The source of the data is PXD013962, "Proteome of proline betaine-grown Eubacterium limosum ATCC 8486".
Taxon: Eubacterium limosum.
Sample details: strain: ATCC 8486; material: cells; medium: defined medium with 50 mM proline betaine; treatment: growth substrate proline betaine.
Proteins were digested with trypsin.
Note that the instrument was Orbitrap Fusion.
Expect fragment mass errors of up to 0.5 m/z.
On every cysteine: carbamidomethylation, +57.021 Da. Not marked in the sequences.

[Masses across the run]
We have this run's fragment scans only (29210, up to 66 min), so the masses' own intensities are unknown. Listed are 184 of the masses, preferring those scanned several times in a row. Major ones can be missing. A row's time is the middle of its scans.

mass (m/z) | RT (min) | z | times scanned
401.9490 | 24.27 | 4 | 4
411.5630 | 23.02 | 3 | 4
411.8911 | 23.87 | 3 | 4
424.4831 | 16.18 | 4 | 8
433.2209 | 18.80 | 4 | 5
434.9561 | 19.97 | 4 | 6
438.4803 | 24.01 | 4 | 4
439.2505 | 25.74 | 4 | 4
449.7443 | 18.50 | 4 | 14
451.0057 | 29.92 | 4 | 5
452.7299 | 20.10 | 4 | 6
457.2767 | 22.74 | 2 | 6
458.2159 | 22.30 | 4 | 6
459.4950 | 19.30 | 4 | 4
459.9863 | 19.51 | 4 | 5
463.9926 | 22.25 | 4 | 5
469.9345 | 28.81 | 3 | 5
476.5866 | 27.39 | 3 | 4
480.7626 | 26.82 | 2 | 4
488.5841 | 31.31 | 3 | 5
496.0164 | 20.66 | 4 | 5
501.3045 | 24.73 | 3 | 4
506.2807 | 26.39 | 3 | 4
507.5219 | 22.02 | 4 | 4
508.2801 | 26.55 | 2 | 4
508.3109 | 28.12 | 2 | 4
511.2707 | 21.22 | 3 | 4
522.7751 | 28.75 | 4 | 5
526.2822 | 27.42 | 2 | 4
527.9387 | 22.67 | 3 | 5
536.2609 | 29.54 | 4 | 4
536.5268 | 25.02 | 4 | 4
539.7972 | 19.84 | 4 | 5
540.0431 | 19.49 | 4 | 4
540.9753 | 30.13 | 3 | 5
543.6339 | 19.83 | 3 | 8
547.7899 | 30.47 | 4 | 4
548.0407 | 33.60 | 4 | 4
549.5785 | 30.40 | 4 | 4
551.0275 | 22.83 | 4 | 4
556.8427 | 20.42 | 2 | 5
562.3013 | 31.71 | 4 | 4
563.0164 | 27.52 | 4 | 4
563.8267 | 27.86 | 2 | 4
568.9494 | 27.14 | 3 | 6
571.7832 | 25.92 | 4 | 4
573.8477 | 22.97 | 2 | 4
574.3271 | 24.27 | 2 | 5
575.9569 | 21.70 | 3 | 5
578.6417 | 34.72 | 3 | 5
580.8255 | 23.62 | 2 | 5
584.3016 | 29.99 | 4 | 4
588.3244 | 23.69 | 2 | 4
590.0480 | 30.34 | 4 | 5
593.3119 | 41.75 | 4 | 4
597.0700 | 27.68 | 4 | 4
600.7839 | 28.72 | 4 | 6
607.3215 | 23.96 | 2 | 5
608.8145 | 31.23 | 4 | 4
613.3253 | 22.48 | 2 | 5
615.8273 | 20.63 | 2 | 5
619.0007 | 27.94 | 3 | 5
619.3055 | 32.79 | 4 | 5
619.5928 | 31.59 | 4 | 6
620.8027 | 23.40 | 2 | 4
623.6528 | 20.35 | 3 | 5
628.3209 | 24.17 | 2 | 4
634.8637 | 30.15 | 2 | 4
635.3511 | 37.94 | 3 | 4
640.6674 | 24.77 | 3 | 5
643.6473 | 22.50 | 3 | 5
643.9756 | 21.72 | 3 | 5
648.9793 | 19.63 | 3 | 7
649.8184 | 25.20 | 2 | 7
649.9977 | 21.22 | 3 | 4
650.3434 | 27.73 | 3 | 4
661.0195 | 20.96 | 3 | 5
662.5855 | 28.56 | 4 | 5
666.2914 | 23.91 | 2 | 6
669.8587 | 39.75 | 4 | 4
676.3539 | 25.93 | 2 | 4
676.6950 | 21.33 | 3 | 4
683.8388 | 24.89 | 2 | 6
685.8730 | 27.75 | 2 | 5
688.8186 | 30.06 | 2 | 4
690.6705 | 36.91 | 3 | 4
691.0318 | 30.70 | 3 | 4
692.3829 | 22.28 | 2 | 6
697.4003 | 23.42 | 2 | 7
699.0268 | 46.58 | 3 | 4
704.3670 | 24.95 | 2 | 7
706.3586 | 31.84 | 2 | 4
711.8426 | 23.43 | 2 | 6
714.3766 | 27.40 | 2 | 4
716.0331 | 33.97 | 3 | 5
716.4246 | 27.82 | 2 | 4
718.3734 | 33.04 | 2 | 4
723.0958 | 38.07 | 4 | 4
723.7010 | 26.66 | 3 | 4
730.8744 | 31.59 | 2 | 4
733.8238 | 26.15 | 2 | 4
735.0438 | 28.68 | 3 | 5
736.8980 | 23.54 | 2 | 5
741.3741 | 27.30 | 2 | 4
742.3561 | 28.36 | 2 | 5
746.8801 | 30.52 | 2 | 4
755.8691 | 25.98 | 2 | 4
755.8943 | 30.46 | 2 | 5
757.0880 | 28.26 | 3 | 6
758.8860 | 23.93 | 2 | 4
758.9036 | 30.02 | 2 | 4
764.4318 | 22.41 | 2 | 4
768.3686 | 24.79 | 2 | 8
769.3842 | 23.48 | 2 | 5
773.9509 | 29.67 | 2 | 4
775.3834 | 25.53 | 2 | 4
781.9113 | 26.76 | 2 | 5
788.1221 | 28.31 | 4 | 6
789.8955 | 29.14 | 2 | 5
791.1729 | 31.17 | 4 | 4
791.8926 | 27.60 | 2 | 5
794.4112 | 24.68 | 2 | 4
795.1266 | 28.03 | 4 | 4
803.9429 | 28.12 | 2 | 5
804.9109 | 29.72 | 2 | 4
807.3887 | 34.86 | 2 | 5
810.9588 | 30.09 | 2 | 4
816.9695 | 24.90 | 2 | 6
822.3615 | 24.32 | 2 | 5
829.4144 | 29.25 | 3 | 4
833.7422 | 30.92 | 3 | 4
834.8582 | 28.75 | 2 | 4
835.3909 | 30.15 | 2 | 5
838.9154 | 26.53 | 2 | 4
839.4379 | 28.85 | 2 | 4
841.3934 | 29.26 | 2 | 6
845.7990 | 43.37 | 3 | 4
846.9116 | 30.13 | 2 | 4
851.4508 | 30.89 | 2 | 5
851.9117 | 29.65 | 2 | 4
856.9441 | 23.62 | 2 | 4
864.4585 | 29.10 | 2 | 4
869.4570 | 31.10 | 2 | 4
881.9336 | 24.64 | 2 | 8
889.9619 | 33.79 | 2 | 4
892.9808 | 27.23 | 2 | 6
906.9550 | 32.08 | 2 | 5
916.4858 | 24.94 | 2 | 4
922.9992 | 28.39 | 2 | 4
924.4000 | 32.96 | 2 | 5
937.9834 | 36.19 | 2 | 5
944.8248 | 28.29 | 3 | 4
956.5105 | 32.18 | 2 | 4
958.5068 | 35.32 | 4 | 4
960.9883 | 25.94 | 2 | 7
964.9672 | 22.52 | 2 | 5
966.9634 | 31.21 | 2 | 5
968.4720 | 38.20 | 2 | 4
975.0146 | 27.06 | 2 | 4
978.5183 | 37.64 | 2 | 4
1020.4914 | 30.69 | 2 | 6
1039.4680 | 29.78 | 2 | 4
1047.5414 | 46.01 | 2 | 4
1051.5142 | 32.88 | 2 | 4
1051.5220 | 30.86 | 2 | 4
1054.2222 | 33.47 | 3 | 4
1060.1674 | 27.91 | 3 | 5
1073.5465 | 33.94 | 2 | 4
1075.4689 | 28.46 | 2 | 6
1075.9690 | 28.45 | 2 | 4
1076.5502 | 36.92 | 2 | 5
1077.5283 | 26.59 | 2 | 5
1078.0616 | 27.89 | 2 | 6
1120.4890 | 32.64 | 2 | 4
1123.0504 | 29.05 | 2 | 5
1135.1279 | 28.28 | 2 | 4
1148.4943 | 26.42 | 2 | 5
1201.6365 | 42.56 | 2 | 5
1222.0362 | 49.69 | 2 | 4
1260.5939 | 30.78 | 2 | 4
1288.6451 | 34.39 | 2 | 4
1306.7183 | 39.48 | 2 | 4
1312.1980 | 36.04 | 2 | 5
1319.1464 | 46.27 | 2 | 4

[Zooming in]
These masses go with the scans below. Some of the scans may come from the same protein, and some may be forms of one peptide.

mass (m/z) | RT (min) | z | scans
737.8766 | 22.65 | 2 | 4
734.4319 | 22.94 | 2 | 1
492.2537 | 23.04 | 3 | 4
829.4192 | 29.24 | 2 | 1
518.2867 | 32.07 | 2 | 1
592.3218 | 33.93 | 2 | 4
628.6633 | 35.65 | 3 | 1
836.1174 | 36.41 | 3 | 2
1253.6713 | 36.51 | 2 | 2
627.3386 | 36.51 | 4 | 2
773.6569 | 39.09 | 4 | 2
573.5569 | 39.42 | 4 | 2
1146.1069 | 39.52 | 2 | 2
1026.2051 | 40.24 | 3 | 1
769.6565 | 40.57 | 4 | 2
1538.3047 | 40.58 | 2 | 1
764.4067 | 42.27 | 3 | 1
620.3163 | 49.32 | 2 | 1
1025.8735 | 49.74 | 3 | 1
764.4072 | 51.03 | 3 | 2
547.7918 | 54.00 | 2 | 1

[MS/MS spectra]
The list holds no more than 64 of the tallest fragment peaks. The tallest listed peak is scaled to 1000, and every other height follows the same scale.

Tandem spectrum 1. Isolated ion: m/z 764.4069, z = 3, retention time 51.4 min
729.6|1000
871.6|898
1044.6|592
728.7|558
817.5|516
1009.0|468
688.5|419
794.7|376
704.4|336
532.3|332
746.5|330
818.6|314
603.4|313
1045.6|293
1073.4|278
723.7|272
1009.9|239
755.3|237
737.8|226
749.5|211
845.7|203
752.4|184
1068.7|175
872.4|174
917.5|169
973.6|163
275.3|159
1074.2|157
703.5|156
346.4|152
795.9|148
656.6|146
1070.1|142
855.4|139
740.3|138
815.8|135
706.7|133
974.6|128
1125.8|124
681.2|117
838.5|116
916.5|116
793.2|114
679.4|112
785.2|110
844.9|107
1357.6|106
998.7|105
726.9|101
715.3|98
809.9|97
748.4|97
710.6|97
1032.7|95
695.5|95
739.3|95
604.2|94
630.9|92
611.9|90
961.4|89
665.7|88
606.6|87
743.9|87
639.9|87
Top candidate: VPAYLAIPDAGGYSVLTAWAAGK 99%
From: Acetyl-CoA decarbonylase/synthase complex subunit gamma (acsC, A0AAC9W2C6)
Peak assignments:
275.3,y3
532.3,y5
603.4,y6
604.2,y6 isotope
679.4,b14-H2O^2+
688.5,b14^2+
704.4,y7
794.7,b16^2+
817.5,y8
818.6,y8 isotope
871.6,b18-H2O^2+
916.5,y9
973.6,b19^2+
1009.0,b20^2+
1044.6,b21^2+
1068.7,b11
1073.4,b22^2+

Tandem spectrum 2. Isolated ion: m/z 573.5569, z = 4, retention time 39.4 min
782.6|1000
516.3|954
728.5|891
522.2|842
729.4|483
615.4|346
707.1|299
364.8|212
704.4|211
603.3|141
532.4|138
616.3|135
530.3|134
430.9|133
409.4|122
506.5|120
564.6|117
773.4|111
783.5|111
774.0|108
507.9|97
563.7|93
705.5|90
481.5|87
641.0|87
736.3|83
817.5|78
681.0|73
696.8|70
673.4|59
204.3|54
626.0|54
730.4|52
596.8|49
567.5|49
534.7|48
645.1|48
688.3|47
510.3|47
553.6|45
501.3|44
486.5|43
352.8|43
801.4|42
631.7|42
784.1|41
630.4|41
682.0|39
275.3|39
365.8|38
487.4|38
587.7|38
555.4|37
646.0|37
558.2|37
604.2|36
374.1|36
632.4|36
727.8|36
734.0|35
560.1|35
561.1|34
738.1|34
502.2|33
Same neutral mass as scan 1, at another charge, but 12 min earlier. Recurring here: scan 1's y3, y5, y6, y7 and y8.
Top candidate: VPAYLAIPDAGGYSVLTAWAAGK 99%
From: Acetyl-CoA decarbonylase/synthase complex subunit gamma (acsC, A0AAC9W2C6)
Peak assignments:
204.3,y2
275.3,y3
364.8,b7^2+
409.4,y8^2+
506.5,b10^2+
532.4,y5
603.3,y6
604.2,y6 isotope
615.4,b6
616.3,b6 isotope
641.0,y13^2+
704.4,y7
705.5,y7 isotope
728.5,b7
729.4,b7 isotope
734.0,y15^2+
782.6,y16^2+
817.5,y8

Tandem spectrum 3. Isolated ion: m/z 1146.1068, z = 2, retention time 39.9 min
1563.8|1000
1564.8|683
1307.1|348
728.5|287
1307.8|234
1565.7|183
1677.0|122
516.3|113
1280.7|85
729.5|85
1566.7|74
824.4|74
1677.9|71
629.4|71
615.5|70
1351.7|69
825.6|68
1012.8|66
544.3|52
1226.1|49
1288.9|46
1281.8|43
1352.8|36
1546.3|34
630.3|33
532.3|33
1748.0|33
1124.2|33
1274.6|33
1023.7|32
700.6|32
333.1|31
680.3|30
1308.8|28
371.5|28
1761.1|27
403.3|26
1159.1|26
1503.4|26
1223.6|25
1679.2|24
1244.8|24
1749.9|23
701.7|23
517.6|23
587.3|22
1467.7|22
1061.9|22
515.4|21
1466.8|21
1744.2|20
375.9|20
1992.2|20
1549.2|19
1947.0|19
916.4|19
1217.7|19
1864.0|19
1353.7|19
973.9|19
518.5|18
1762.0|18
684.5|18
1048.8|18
Same neutral mass as scan 2, in a different charge state. Shared peaks include that scan's b6, b7 and y5.
Top candidate: VPAYLAIPDAGGYSVLTAWAAGK 99%
From: Acetyl-CoA decarbonylase/synthase complex subunit gamma (acsC, A0AAC9W2C6)
Peak assignments:
403.3,a4
515.4,y5-NH3
516.3,a5
532.3,y5
544.3,b5
615.5,b6
700.6,a7
728.5,b7
729.5,b7 isotope
825.6,b8
1012.8,y20^2+
1223.6,y12
1280.7,y13
1281.8,y13 isotope
1288.9,b13
1351.7,y14
1352.8,y14 isotope
1466.8,y15
1467.7,y15 isotope
1563.8,y16
1564.8,y16 isotope
1677.0,y17
1677.9,y17 isotope
1748.0,y18

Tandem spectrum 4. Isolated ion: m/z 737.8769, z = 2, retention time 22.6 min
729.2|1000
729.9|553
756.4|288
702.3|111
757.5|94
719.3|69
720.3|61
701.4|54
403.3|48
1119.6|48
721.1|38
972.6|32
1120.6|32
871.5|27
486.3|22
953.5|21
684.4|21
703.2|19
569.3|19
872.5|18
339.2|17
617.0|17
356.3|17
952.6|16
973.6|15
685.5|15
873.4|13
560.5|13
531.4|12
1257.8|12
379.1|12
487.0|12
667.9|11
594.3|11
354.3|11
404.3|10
Top candidate: QNIFTDPQKPMR 99%
From: Acetyl-CoA decarbonylase/synthase complex subunit gamma (acsC, A0AAC9W2C6)
Peak assignments:
339.2,b3-NH3
356.3,b3
403.3,y3
404.3,y3 isotope
486.3,b4-NH3
531.4,y4
701.4,b6-H2O
702.3,b6-NH3
703.2,b6-NH3 isotope
719.3,b6
729.2,p-H2O^2+
756.4,y6
757.5,y6 isotope
871.5,y7
872.5,y7 isotope
972.6,y8
973.6,y8 isotope
1119.6,y9
1120.6,y9 isotope

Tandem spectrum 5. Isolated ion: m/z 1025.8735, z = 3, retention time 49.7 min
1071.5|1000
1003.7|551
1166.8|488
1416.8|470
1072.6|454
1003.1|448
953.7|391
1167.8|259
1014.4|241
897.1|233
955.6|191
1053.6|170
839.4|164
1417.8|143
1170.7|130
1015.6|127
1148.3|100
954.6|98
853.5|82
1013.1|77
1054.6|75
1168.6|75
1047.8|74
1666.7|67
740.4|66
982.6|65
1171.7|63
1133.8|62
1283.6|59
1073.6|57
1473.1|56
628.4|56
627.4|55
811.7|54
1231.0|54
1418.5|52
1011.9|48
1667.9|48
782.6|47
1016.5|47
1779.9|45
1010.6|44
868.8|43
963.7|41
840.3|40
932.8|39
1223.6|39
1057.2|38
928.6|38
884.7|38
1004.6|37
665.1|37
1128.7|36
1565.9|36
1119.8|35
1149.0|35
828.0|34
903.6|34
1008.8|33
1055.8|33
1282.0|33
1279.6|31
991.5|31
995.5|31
Top candidate: VAVLQGDVAEALPDWEVIVGPTEAMQIPK 90%
From: Acetyl-CoA decarbonylase/synthase complex subunit gamma (acsC, A0AAC9W2C6)
Peak assignments:
782.6,b8
853.5,b9
897.1,b17^2+
953.7,b18^2+
955.6,y17^2+
982.6,b10
1003.1,b19^2+
1014.4,y9
1047.8,y19^2+
1053.6,b11
1071.5,y10
1072.6,y10 isotope
1166.8,b12
1167.8,b12 isotope
1170.7,y11
1171.7,y11 isotope
1416.8,b27^2+

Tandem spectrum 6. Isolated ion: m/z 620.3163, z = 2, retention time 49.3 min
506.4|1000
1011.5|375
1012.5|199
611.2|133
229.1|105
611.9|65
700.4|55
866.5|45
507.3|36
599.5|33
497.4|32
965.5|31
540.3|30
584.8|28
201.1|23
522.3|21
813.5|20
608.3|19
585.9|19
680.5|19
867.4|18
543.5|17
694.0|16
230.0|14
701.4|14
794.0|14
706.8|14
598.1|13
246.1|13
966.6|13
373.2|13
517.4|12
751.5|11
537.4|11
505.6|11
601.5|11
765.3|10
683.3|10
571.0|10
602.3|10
Top candidate: VEPTIYEFNK 99%
From: Acetyl-CoA decarbonylase/synthase complex subunit gamma (acsC, A0AAC9W2C6)
Peak assignments:
201.1,a2
229.1,b2
497.4,y8-H2O^2+
506.4,y8^2+
522.3,b5-H2O
540.3,b5
611.2,p-H2O^2+
700.4,y5
701.4,y5 isotope
813.5,y6
1011.5,y8
1012.5,y8 isotope

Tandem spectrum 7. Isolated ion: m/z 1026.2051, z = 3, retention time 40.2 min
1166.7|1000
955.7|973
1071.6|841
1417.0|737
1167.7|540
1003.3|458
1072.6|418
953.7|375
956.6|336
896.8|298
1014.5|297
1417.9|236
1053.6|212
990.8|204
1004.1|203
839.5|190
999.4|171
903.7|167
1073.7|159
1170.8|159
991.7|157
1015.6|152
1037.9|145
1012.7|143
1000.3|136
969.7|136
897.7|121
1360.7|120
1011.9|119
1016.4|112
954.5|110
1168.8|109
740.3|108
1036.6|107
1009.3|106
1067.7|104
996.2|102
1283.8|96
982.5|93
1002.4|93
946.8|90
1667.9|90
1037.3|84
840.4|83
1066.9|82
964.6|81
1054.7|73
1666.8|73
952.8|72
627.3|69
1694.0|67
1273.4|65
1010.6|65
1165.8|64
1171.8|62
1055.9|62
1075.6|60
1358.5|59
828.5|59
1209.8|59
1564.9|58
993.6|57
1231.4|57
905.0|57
Top candidate: VAVLQGDVAEALPDWEVIVGPTEAMQIPK picked at isotope +1 85%; or something unlisted 15%
From: Acetyl-CoA decarbonylase/synthase complex subunit gamma (acsC, A0AAC9W2C6)
Peak assignments:
953.7,b18^2+
955.7,y17^2+
964.6,b10-H2O
982.5,b10
1003.3,b19^2+
1011.9,y18^2+
1014.5,y9
1015.6,y9 isotope
1036.6,b11-NH3
1053.6,b11
1054.7,b11 isotope
1071.6,y10
1072.6,y10 isotope
1166.7,b12
1167.7,b12 isotope
1170.8,y11
1171.8,y11 isotope
1283.8,y12
1417.0,b27^2+
1564.9,b15
1694.0,b16

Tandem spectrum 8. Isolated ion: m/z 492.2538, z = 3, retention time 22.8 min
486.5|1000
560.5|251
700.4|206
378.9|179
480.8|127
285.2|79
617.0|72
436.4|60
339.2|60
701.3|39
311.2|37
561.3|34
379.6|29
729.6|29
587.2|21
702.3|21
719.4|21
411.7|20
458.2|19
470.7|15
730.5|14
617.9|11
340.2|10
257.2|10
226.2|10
Top candidate: QNIFTDPQKPMR 90%
From: Acetyl-CoA decarbonylase/synthase complex subunit gamma (acsC, A0AAC9W2C6)
Peak assignments:
339.2,b3-NH3
378.9,y6^2+
411.7,y10^3+
436.4,y7^2+
486.5,p-H2O^3+
560.5,y9^2+
617.0,y10^2+
719.4,b6

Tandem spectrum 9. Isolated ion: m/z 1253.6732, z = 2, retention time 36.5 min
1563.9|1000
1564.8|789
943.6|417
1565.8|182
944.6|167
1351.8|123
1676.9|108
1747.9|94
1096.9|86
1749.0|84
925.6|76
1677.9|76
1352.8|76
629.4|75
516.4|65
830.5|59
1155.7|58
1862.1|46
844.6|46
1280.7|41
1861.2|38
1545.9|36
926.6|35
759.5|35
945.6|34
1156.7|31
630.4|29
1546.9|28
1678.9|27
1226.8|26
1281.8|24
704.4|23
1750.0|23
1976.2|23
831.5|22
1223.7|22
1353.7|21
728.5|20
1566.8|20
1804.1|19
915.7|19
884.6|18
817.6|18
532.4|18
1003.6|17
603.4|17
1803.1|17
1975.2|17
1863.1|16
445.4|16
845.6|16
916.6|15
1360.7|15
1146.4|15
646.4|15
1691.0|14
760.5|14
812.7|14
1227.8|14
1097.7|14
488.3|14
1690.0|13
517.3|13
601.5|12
Compared with scan 3, the neutral mass is about 215.13 Da heavier. Shared peaks include scan 3's y5, y12, y13, y14, y16, y17 and y18. Moved by the same mass: scan 3's b5 to 759.5 (b7 here), b6 to 830.5 (b8 here), b7 to 943.6 (b9 here).
Top candidate: SKVPAYLAIPDAGGYSVLTAWAAGK 99%
From: Acetyl-CoA decarbonylase/synthase complex subunit gamma (acsC, A0AAC9W2C6)
Peak assignments:
532.4,y5
603.4,y6
629.4,b6-NH3
630.4,b6-NH3 isotope
704.4,y7
759.5,b7
760.5,b7 isotope
817.6,y8
830.5,b8
831.5,b8 isotope
925.6,b9-H2O
943.6,b9
944.6,b9 isotope
1003.6,y10
1096.9,y22^2+
1155.7,b11
1156.7,b11 isotope
1223.7,y12
1226.8,b12
1227.8,b12 isotope
1280.7,y13
1281.8,y13 isotope
1351.8,y14
1352.8,y14 isotope
1545.9,y16-H2O
1563.9,y16
1564.8,y16 isotope
1676.9,y17
1677.9,y17 isotope
1690.0,b17
1691.0,b17 isotope
1747.9,y18
1749.0,y18 isotope
1803.1,b18
1804.1,b18 isotope
1861.2,y19
1862.1,y19 isotope

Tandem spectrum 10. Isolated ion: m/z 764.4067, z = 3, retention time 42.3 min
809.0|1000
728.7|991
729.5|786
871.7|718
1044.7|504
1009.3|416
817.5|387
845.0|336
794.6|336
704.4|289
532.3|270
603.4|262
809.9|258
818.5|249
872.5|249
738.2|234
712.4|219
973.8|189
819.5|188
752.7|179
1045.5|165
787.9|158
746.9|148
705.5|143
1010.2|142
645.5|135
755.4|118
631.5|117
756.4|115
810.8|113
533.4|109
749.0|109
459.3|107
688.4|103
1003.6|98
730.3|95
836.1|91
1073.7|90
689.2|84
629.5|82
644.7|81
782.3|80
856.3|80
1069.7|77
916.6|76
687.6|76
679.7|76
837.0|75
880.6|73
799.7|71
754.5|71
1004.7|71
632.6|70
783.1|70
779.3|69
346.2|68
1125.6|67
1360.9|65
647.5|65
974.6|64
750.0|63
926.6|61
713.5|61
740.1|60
The same neutral mass as scan 2, at another charge, but 3 min later. The peaks in common include scan 2's y5, y6, y7, y8 and y16^2+.
Top candidate: VPAYLAIPDAGGYSVLTAWAAGK 90%
From: Acetyl-CoA decarbonylase/synthase complex subunit gamma (acsC, A0AAC9W2C6)
Peak assignments:
346.2,y4
532.3,y5
533.4,y5 isotope
603.4,y6
644.7,b13^2+
688.4,b14^2+
704.4,y7
705.5,y7 isotope
728.7,b7 or b15-H2O^2+
738.2,b15^2+
782.3,y16^2+
794.6,b16^2+
817.5,y8
818.5,y8 isotope
836.1,b17-H2O^2+
845.0,b17^2+
871.7,b18-H2O^2+
880.6,b18^2+
916.6,y9
973.8,b19^2+
1003.6,y10
1004.7,y10 isotope
1009.3,b20^2+
1044.7,b21^2+
1125.6,b12

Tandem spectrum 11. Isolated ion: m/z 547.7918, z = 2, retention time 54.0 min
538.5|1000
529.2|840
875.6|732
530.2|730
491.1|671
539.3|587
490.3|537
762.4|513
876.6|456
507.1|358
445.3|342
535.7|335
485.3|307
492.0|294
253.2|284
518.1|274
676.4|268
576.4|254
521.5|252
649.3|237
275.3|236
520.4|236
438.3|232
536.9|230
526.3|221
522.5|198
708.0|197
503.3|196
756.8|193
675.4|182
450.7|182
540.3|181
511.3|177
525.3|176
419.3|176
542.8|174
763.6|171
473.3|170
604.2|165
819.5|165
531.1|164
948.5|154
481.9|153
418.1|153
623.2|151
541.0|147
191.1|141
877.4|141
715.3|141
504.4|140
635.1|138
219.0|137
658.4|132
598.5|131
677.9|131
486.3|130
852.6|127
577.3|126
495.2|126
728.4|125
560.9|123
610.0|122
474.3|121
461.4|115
Top candidate: not identified

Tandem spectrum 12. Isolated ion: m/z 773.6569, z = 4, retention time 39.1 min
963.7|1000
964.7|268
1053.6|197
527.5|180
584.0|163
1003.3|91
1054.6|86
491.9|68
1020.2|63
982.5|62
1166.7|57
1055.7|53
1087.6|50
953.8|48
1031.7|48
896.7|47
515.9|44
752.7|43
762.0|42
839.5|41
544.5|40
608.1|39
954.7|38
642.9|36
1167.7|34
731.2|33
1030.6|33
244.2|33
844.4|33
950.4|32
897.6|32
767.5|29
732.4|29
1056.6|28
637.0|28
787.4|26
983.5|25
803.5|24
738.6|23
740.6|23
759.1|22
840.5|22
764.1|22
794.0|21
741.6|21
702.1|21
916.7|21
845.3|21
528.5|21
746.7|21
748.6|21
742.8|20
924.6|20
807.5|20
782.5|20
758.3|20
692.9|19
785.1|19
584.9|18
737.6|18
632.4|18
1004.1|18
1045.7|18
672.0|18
Against scan 5, the neutral mass is about 16.00 Da heavier. Recurring here: that scan's b8, b10, b11, b12 and b19^2+. Shifted by that mass, divided by the ion's charge: that scan's y9 to 1030.6, y10 to 1087.6, y17^2+ to 963.7.
Top candidate: VAVLQGDVAEALPDWEVIVGPTEAM(+15.99)QIPK 90%
From: Acetyl-CoA decarbonylase/synthase complex subunit gamma (acsC, A0AAC9W2C6)
Peak assignments:
244.2,y2
527.5,b11^2+
584.0,b12^2+
632.4,y5
782.5,b8
963.7,y17^2+
982.5,b10
983.5,b10 isotope
1003.3,b19^2+
1020.2,y18^2+
1030.6,y9
1031.7,b20^2+
1053.6,b11
1054.6,b11 isotope
1087.6,y10
1166.7,b12
1167.7,b12 isotope

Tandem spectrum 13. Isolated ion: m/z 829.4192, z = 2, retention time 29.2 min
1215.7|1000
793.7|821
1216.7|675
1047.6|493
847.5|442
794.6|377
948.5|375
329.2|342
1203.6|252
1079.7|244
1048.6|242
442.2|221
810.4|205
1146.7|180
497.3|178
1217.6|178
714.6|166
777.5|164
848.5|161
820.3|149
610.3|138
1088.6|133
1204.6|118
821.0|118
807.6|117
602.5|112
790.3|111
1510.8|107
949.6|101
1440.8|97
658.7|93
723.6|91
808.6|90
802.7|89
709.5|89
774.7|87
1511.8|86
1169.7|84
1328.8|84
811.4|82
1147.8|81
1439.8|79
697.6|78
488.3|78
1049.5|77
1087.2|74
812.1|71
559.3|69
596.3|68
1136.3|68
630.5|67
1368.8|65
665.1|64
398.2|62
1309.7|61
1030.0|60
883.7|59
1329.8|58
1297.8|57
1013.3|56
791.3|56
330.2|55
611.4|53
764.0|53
Top candidate: no confident match

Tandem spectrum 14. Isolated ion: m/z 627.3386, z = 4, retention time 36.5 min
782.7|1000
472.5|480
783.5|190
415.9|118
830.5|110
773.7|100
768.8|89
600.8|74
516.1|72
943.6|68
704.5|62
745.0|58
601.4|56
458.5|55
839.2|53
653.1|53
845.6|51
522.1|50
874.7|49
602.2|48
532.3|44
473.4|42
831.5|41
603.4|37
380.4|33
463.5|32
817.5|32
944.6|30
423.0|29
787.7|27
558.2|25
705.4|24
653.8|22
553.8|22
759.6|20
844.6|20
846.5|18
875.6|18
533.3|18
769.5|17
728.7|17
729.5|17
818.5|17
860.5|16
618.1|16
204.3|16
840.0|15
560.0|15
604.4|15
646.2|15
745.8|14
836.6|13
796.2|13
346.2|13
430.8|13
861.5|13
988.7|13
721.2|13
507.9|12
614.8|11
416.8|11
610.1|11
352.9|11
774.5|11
Same neutral mass as scan 9, at another charge and at about the same time. Recurring here: scan 9's b7, b8, b9, y5, y7 and y8.
Top candidate: SKVPAYLAIPDAGGYSVLTAWAAGK 90%
From: Acetyl-CoA decarbonylase/synthase complex subunit gamma (acsC, A0AAC9W2C6)
Peak assignments:
380.4,b7^2+
415.9,b8^2+
472.5,b9^2+
532.3,y5
533.3,y5 isotope
704.5,y7
705.4,y7 isotope
759.6,b7
773.7,y16-H2O^2+
782.7,y16^2+
817.5,y8
818.5,y8 isotope
830.5,b8
831.5,b8 isotope
839.2,y17^2+
845.6,b17^2+
874.7,y18^2+
943.6,b9
944.6,b9 isotope

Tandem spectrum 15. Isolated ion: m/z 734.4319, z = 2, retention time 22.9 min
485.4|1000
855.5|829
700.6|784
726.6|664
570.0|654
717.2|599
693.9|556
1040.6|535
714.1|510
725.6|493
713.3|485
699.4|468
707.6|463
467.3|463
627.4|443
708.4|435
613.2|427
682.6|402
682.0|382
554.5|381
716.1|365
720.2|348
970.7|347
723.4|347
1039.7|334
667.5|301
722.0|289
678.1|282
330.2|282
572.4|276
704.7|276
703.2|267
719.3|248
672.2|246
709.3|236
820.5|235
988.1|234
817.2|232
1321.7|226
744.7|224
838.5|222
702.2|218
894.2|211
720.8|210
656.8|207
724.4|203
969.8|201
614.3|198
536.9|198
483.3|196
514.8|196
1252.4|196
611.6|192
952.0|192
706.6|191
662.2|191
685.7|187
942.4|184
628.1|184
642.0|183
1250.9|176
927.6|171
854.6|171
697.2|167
Top candidate: LTDVANQLKPAVAK 99%
From: DUF6376 family protein (B2M23_04680, A0AAC9QSG3)
Peak assignments:
330.2,b3
467.3,y5-H2O
485.4,y5
570.0,y11^2+
627.4,y12^2+
678.1,y13^2+
725.6,p-H2O^2+
726.6,y7
838.5,b8-NH3
854.6,y8
855.5,b8
1039.7,y10
1250.9,b12
1321.7,b13

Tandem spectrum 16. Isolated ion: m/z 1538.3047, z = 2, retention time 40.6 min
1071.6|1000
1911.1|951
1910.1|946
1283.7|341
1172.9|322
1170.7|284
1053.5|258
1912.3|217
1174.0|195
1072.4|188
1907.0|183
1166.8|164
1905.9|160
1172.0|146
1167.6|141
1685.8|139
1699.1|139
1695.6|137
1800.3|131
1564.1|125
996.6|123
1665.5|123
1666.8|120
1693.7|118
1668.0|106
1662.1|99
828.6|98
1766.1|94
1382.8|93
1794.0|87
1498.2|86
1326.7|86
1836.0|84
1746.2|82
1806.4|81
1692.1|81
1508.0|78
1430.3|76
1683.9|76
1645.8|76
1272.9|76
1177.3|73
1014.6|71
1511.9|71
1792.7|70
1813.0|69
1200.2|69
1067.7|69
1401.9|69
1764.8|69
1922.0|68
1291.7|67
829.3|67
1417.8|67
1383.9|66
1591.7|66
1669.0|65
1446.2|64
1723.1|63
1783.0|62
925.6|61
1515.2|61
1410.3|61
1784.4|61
The same neutral mass as scan 5, in a different charge state, but 9 min earlier. Recurring here: scan 5's b11, b12, y9, y10 and y11.
Top candidate: VAVLQGDVAEALPDWEVIVGPTEAMQIPK 90%
From: Acetyl-CoA decarbonylase/synthase complex subunit gamma (acsC, A0AAC9W2C6)
Peak assignments:
996.6,y9-H2O
1014.6,y9
1053.5,b11
1071.6,y10
1072.4,y10 isotope
1166.8,b12
1167.6,b12 isotope
1170.7,y11
1283.7,y12
1382.8,y13
1383.9,y13 isotope
1511.9,y14
1693.7,b16
1813.0,y16
1905.9,b18
1907.0,b18 isotope
1910.1,y17
1911.1,y17 isotope

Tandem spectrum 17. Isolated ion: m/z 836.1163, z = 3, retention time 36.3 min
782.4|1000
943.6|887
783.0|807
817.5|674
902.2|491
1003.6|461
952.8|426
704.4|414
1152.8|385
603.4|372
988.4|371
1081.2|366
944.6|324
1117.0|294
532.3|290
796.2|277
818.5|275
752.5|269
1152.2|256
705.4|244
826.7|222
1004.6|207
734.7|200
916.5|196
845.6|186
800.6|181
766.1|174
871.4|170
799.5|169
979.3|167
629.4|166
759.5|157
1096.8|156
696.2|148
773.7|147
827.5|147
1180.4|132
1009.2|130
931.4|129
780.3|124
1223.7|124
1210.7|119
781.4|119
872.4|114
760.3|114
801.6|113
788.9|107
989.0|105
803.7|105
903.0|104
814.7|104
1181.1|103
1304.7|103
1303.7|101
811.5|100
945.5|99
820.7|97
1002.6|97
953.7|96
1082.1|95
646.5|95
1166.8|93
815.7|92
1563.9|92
Same neutral mass as scan 14, in a different charge state and at about the same time. Shared peaks include scan 14's b7, b9, b17^2+, y5, y7, y8 and y16^2+.
Top candidate: SKVPAYLAIPDAGGYSVLTAWAAGK 99%
From: Acetyl-CoA decarbonylase/synthase complex subunit gamma (acsC, A0AAC9W2C6)
Peak assignments:
532.3,y5
603.4,y6
646.5,b6
704.4,y7
705.4,y7 isotope
752.5,b15^2+
759.5,b7
782.4,y16^2+
796.2,b16^2+
799.5,y8-H2O
817.5,y8
818.5,y8 isotope
845.6,b17^2+
902.2,b18^2+
916.5,y9
931.4,y19^2+
943.6,b9
944.6,b9 isotope
952.8,b19^2+
979.3,b20-H2O^2+
988.4,b20^2+
1003.6,y10
1004.6,y10 isotope
1081.2,b21^2+
1096.8,y22^2+
1117.0,b22^2+
1152.2,b23^2+
1166.8,y11
1223.7,y12
1563.9,y16

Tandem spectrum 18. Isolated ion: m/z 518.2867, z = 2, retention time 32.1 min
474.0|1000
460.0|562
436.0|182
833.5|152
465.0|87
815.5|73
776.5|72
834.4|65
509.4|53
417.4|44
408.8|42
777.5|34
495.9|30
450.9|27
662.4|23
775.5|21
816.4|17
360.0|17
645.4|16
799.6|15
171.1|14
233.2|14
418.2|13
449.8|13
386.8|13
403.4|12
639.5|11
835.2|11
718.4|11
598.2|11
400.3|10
Top candidate: FLRDLMGIA 99%
From: Acetyl-CoA decarbonylase/synthase complex subunit gamma (acsC, A0AAC9W2C6)
Peak assignments:
417.4,b3
418.2,b3 isotope
436.0,y8-H2O^2+
465.0,b8-H2O^2+
474.0,b8^2+
509.4,p-H2O^2+
645.4,b5
775.5,y7
776.5,b6
777.5,b6 isotope
815.5,b7-H2O
833.5,b7
834.4,b7 isotope

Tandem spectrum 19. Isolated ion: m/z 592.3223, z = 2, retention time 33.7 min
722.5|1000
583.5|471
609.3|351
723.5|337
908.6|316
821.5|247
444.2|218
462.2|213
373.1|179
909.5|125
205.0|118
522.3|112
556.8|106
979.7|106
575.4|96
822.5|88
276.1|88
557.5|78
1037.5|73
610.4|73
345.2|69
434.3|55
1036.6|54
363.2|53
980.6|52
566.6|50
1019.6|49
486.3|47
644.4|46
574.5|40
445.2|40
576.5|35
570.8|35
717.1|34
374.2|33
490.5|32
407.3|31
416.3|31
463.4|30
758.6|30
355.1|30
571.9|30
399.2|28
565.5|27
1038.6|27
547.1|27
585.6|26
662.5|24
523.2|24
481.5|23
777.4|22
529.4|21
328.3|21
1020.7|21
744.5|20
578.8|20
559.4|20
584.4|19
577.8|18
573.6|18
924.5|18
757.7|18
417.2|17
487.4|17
Top candidate: FGASVISDFIK 99%
From: Acetyl-CoA decarbonylase/synthase complex subunit gamma (acsC, A0AAC9W2C6)
Peak assignments:
205.0,b2
276.1,b3
345.2,b4-H2O
363.2,b4
407.3,y3
434.3,a5
444.2,b5-H2O
445.2,b5-H2O isotope
462.2,b5
463.4,b5 isotope
522.3,y4
523.2,y4 isotope
575.4,b6
576.5,b6 isotope
583.5,p-H2O^2+
609.3,y5
610.4,y5 isotope
644.4,b7-H2O
662.5,b7
722.5,y6
723.5,y6 isotope
777.4,b8
821.5,y7
822.5,y7 isotope
908.6,y8
909.5,y8 isotope
924.5,b9
979.7,y9
980.6,y9 isotope
1036.6,y10
1037.5,b10
1038.6,b10 isotope

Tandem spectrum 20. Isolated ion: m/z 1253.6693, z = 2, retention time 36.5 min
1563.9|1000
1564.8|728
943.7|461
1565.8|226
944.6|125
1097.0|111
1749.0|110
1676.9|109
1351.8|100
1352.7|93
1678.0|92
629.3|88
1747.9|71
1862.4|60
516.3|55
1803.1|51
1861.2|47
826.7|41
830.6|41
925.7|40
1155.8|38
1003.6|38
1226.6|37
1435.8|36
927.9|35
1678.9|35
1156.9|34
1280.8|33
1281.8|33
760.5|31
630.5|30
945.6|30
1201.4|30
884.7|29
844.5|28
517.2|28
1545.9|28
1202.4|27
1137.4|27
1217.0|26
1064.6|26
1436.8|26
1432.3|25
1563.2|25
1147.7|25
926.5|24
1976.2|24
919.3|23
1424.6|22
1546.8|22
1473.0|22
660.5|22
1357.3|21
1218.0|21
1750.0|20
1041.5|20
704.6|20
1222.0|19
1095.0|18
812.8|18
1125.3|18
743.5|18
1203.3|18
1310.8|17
The same neutral mass as scan 14, at another charge and at about the same time. The peaks in common include scan 14's b8, b9 and y7.
Top candidate: SKVPAYLAIPDAGGYSVLTAWAAGK 90%
From: Acetyl-CoA decarbonylase/synthase complex subunit gamma (acsC, A0AAC9W2C6)
Peak assignments:
629.3,b6-NH3
704.6,y7
830.6,b8
925.7,b9-H2O
943.7,b9
944.6,b9 isotope
1003.6,y10
1097.0,y22^2+
1155.8,b11
1156.9,b11 isotope
1280.8,y13
1281.8,y13 isotope
1351.8,y14
1352.7,y14 isotope
1545.9,y16-H2O
1563.9,y16
1564.8,y16 isotope
1676.9,y17
1678.0,y17 isotope
1747.9,y18
1803.1,b18
1861.2,y19
1862.4,y19 isotope

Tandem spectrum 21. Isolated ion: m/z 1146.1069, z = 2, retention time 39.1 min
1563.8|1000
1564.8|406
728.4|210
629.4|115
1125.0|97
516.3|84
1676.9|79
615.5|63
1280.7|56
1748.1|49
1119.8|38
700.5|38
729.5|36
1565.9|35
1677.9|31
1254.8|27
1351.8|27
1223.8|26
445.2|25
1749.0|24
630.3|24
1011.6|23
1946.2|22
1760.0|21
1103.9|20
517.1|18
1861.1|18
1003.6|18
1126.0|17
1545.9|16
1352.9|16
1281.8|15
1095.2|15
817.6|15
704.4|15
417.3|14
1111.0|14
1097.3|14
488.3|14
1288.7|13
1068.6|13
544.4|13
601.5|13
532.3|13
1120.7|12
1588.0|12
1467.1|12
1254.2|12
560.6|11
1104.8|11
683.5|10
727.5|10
Same precursor as scan 3. Shared peaks include that scan's b13, y5, y12, y13, y14, y16, y17 and y18.
Top candidate: VPAYLAIPDAGGYSVLTAWAAGK 99%
From: Acetyl-CoA decarbonylase/synthase complex subunit gamma (acsC, A0AAC9W2C6)
Peak assignments:
516.3,a5
532.3,y5
544.4,b5
615.5,b6
700.5,a7
704.4,y7
728.4,b7
729.5,b7 isotope
817.6,y8
1003.6,y10
1011.6,b10
1223.8,y12
1280.7,y13
1281.8,y13 isotope
1288.7,b13
1351.8,y14
1352.9,y14 isotope
1545.9,y16-H2O
1563.8,y16
1564.8,y16 isotope
1676.9,y17
1677.9,y17 isotope
1748.1,y18
1749.0,y18 isotope
1760.0,b18
1946.2,b19

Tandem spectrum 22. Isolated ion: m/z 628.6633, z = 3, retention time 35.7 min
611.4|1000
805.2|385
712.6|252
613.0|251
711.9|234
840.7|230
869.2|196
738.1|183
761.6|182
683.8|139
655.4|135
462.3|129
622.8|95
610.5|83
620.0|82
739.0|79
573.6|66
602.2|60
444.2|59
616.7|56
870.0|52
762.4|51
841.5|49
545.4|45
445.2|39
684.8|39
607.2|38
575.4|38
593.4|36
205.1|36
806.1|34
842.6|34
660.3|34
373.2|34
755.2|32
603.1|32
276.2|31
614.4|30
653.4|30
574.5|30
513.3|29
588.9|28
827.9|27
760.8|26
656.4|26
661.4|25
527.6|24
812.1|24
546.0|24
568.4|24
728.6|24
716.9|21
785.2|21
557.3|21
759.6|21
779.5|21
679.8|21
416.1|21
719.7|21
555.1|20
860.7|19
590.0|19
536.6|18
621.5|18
Relative to scan 19, this peptide measures about 700.34 Da heavier. Shared peaks include that scan's b2, b3, b5 and b6.
Top candidate: FGASVISDFIKESGIADK 99%
From: Acetyl-CoA decarbonylase/synthase complex subunit gamma (acsC, A0AAC9W2C6)
Peak assignments:
205.1,b2
276.2,b3
444.2,b5-H2O
462.3,b5
557.3,b6-H2O
575.4,b6
611.4,y11^2+
622.8,p-H2O^3+
655.4,y12^2+
711.9,y13^2+
761.6,y14^2+
805.2,y15^2+
840.7,y16^2+
869.2,y17^2+

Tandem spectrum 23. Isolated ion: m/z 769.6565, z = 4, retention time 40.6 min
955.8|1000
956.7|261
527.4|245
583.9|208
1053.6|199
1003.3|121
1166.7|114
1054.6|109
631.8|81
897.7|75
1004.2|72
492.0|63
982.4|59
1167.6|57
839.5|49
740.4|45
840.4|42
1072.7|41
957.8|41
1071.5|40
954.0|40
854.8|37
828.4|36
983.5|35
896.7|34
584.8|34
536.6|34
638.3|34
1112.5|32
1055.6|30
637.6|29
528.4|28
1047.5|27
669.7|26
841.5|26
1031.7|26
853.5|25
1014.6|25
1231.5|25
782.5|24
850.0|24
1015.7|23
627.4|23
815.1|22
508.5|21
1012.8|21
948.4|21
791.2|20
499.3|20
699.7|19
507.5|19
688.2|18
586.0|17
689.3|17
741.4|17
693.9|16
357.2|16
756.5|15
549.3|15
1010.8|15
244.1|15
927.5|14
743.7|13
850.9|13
The same neutral mass as scan 5, in a different charge state, but 9 min earlier. Shared peaks include scan 5's b9, b10, b11, b12, y9, y10, y17^2+ and y19^2+.
Top candidate: VAVLQGDVAEALPDWEVIVGPTEAMQIPK 90%
From: Acetyl-CoA decarbonylase/synthase complex subunit gamma (acsC, A0AAC9W2C6)
Peak assignments:
527.4,b11^2+ or y10-H2O^2+
583.9,b12^2+
782.5,b8
853.5,b9
955.8,y17^2+
982.4,b10
983.5,b10 isotope
1003.3,b19^2+ or y18-H2O^2+
1014.6,y9
1031.7,b20^2+
1047.5,y19^2+
1053.6,b11
1054.6,b11 isotope
1071.5,y10
1166.7,b12
1167.6,b12 isotope

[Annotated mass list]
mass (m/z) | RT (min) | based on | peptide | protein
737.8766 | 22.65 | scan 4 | QNIFTDPQKPMR | acsC
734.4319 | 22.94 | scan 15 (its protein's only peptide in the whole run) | LTDVANQLKPAVAK | DUF6376 family protein (A0AAC9QSG3) (rests on one peptide)
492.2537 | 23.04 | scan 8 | QNIFTDPQKPMR | acsC
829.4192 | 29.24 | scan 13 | unknown | -
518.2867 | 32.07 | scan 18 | FLRDLMGIA | acsC
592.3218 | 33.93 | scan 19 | FGASVISDFIK | acsC
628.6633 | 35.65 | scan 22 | FGASVISDFIKESGIADK | acsC
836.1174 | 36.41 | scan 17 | SKVPAYLAIPDAGGYSVLTAWAAGK | acsC
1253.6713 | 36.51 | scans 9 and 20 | SKVPAYLAIPDAGGYSVLTAWAAGK | acsC
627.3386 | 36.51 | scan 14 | SKVPAYLAIPDAGGYSVLTAWAAGK | acsC
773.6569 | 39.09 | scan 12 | VAVLQGDVAEALPDWEVIVGPTEAM(+15.99)QIPK | acsC
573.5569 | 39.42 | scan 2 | VPAYLAIPDAGGYSVLTAWAAGK | acsC
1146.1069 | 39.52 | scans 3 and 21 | VPAYLAIPDAGGYSVLTAWAAGK | acsC
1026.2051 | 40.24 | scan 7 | VAVLQGDVAEALPDWEVIVGPTEAMQIPK picked at isotope +1 | acsC
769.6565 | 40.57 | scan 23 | VAVLQGDVAEALPDWEVIVGPTEAMQIPK | acsC
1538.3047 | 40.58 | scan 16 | VAVLQGDVAEALPDWEVIVGPTEAMQIPK | acsC
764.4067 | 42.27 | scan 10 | VPAYLAIPDAGGYSVLTAWAAGK | acsC
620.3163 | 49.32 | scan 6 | VEPTIYEFNK | acsC
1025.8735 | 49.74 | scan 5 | VAVLQGDVAEALPDWEVIVGPTEAMQIPK | acsC
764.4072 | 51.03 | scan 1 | VPAYLAIPDAGGYSVLTAWAAGK | acsC
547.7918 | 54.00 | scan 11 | unknown | -

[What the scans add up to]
- Scans 1, 2, 3, 4, 5, 6, 7, 8, 9, 10, 12, 14, 16, 17, 18, 19, 20, 21, 22 and 23: 8 peptides of Acetyl-CoA decarbonylase/synthase complex subunit gamma (acsC, A0AAC9W2C6). These scans cover residues 309-330, 357-399 and 411-448 of its 448 residues.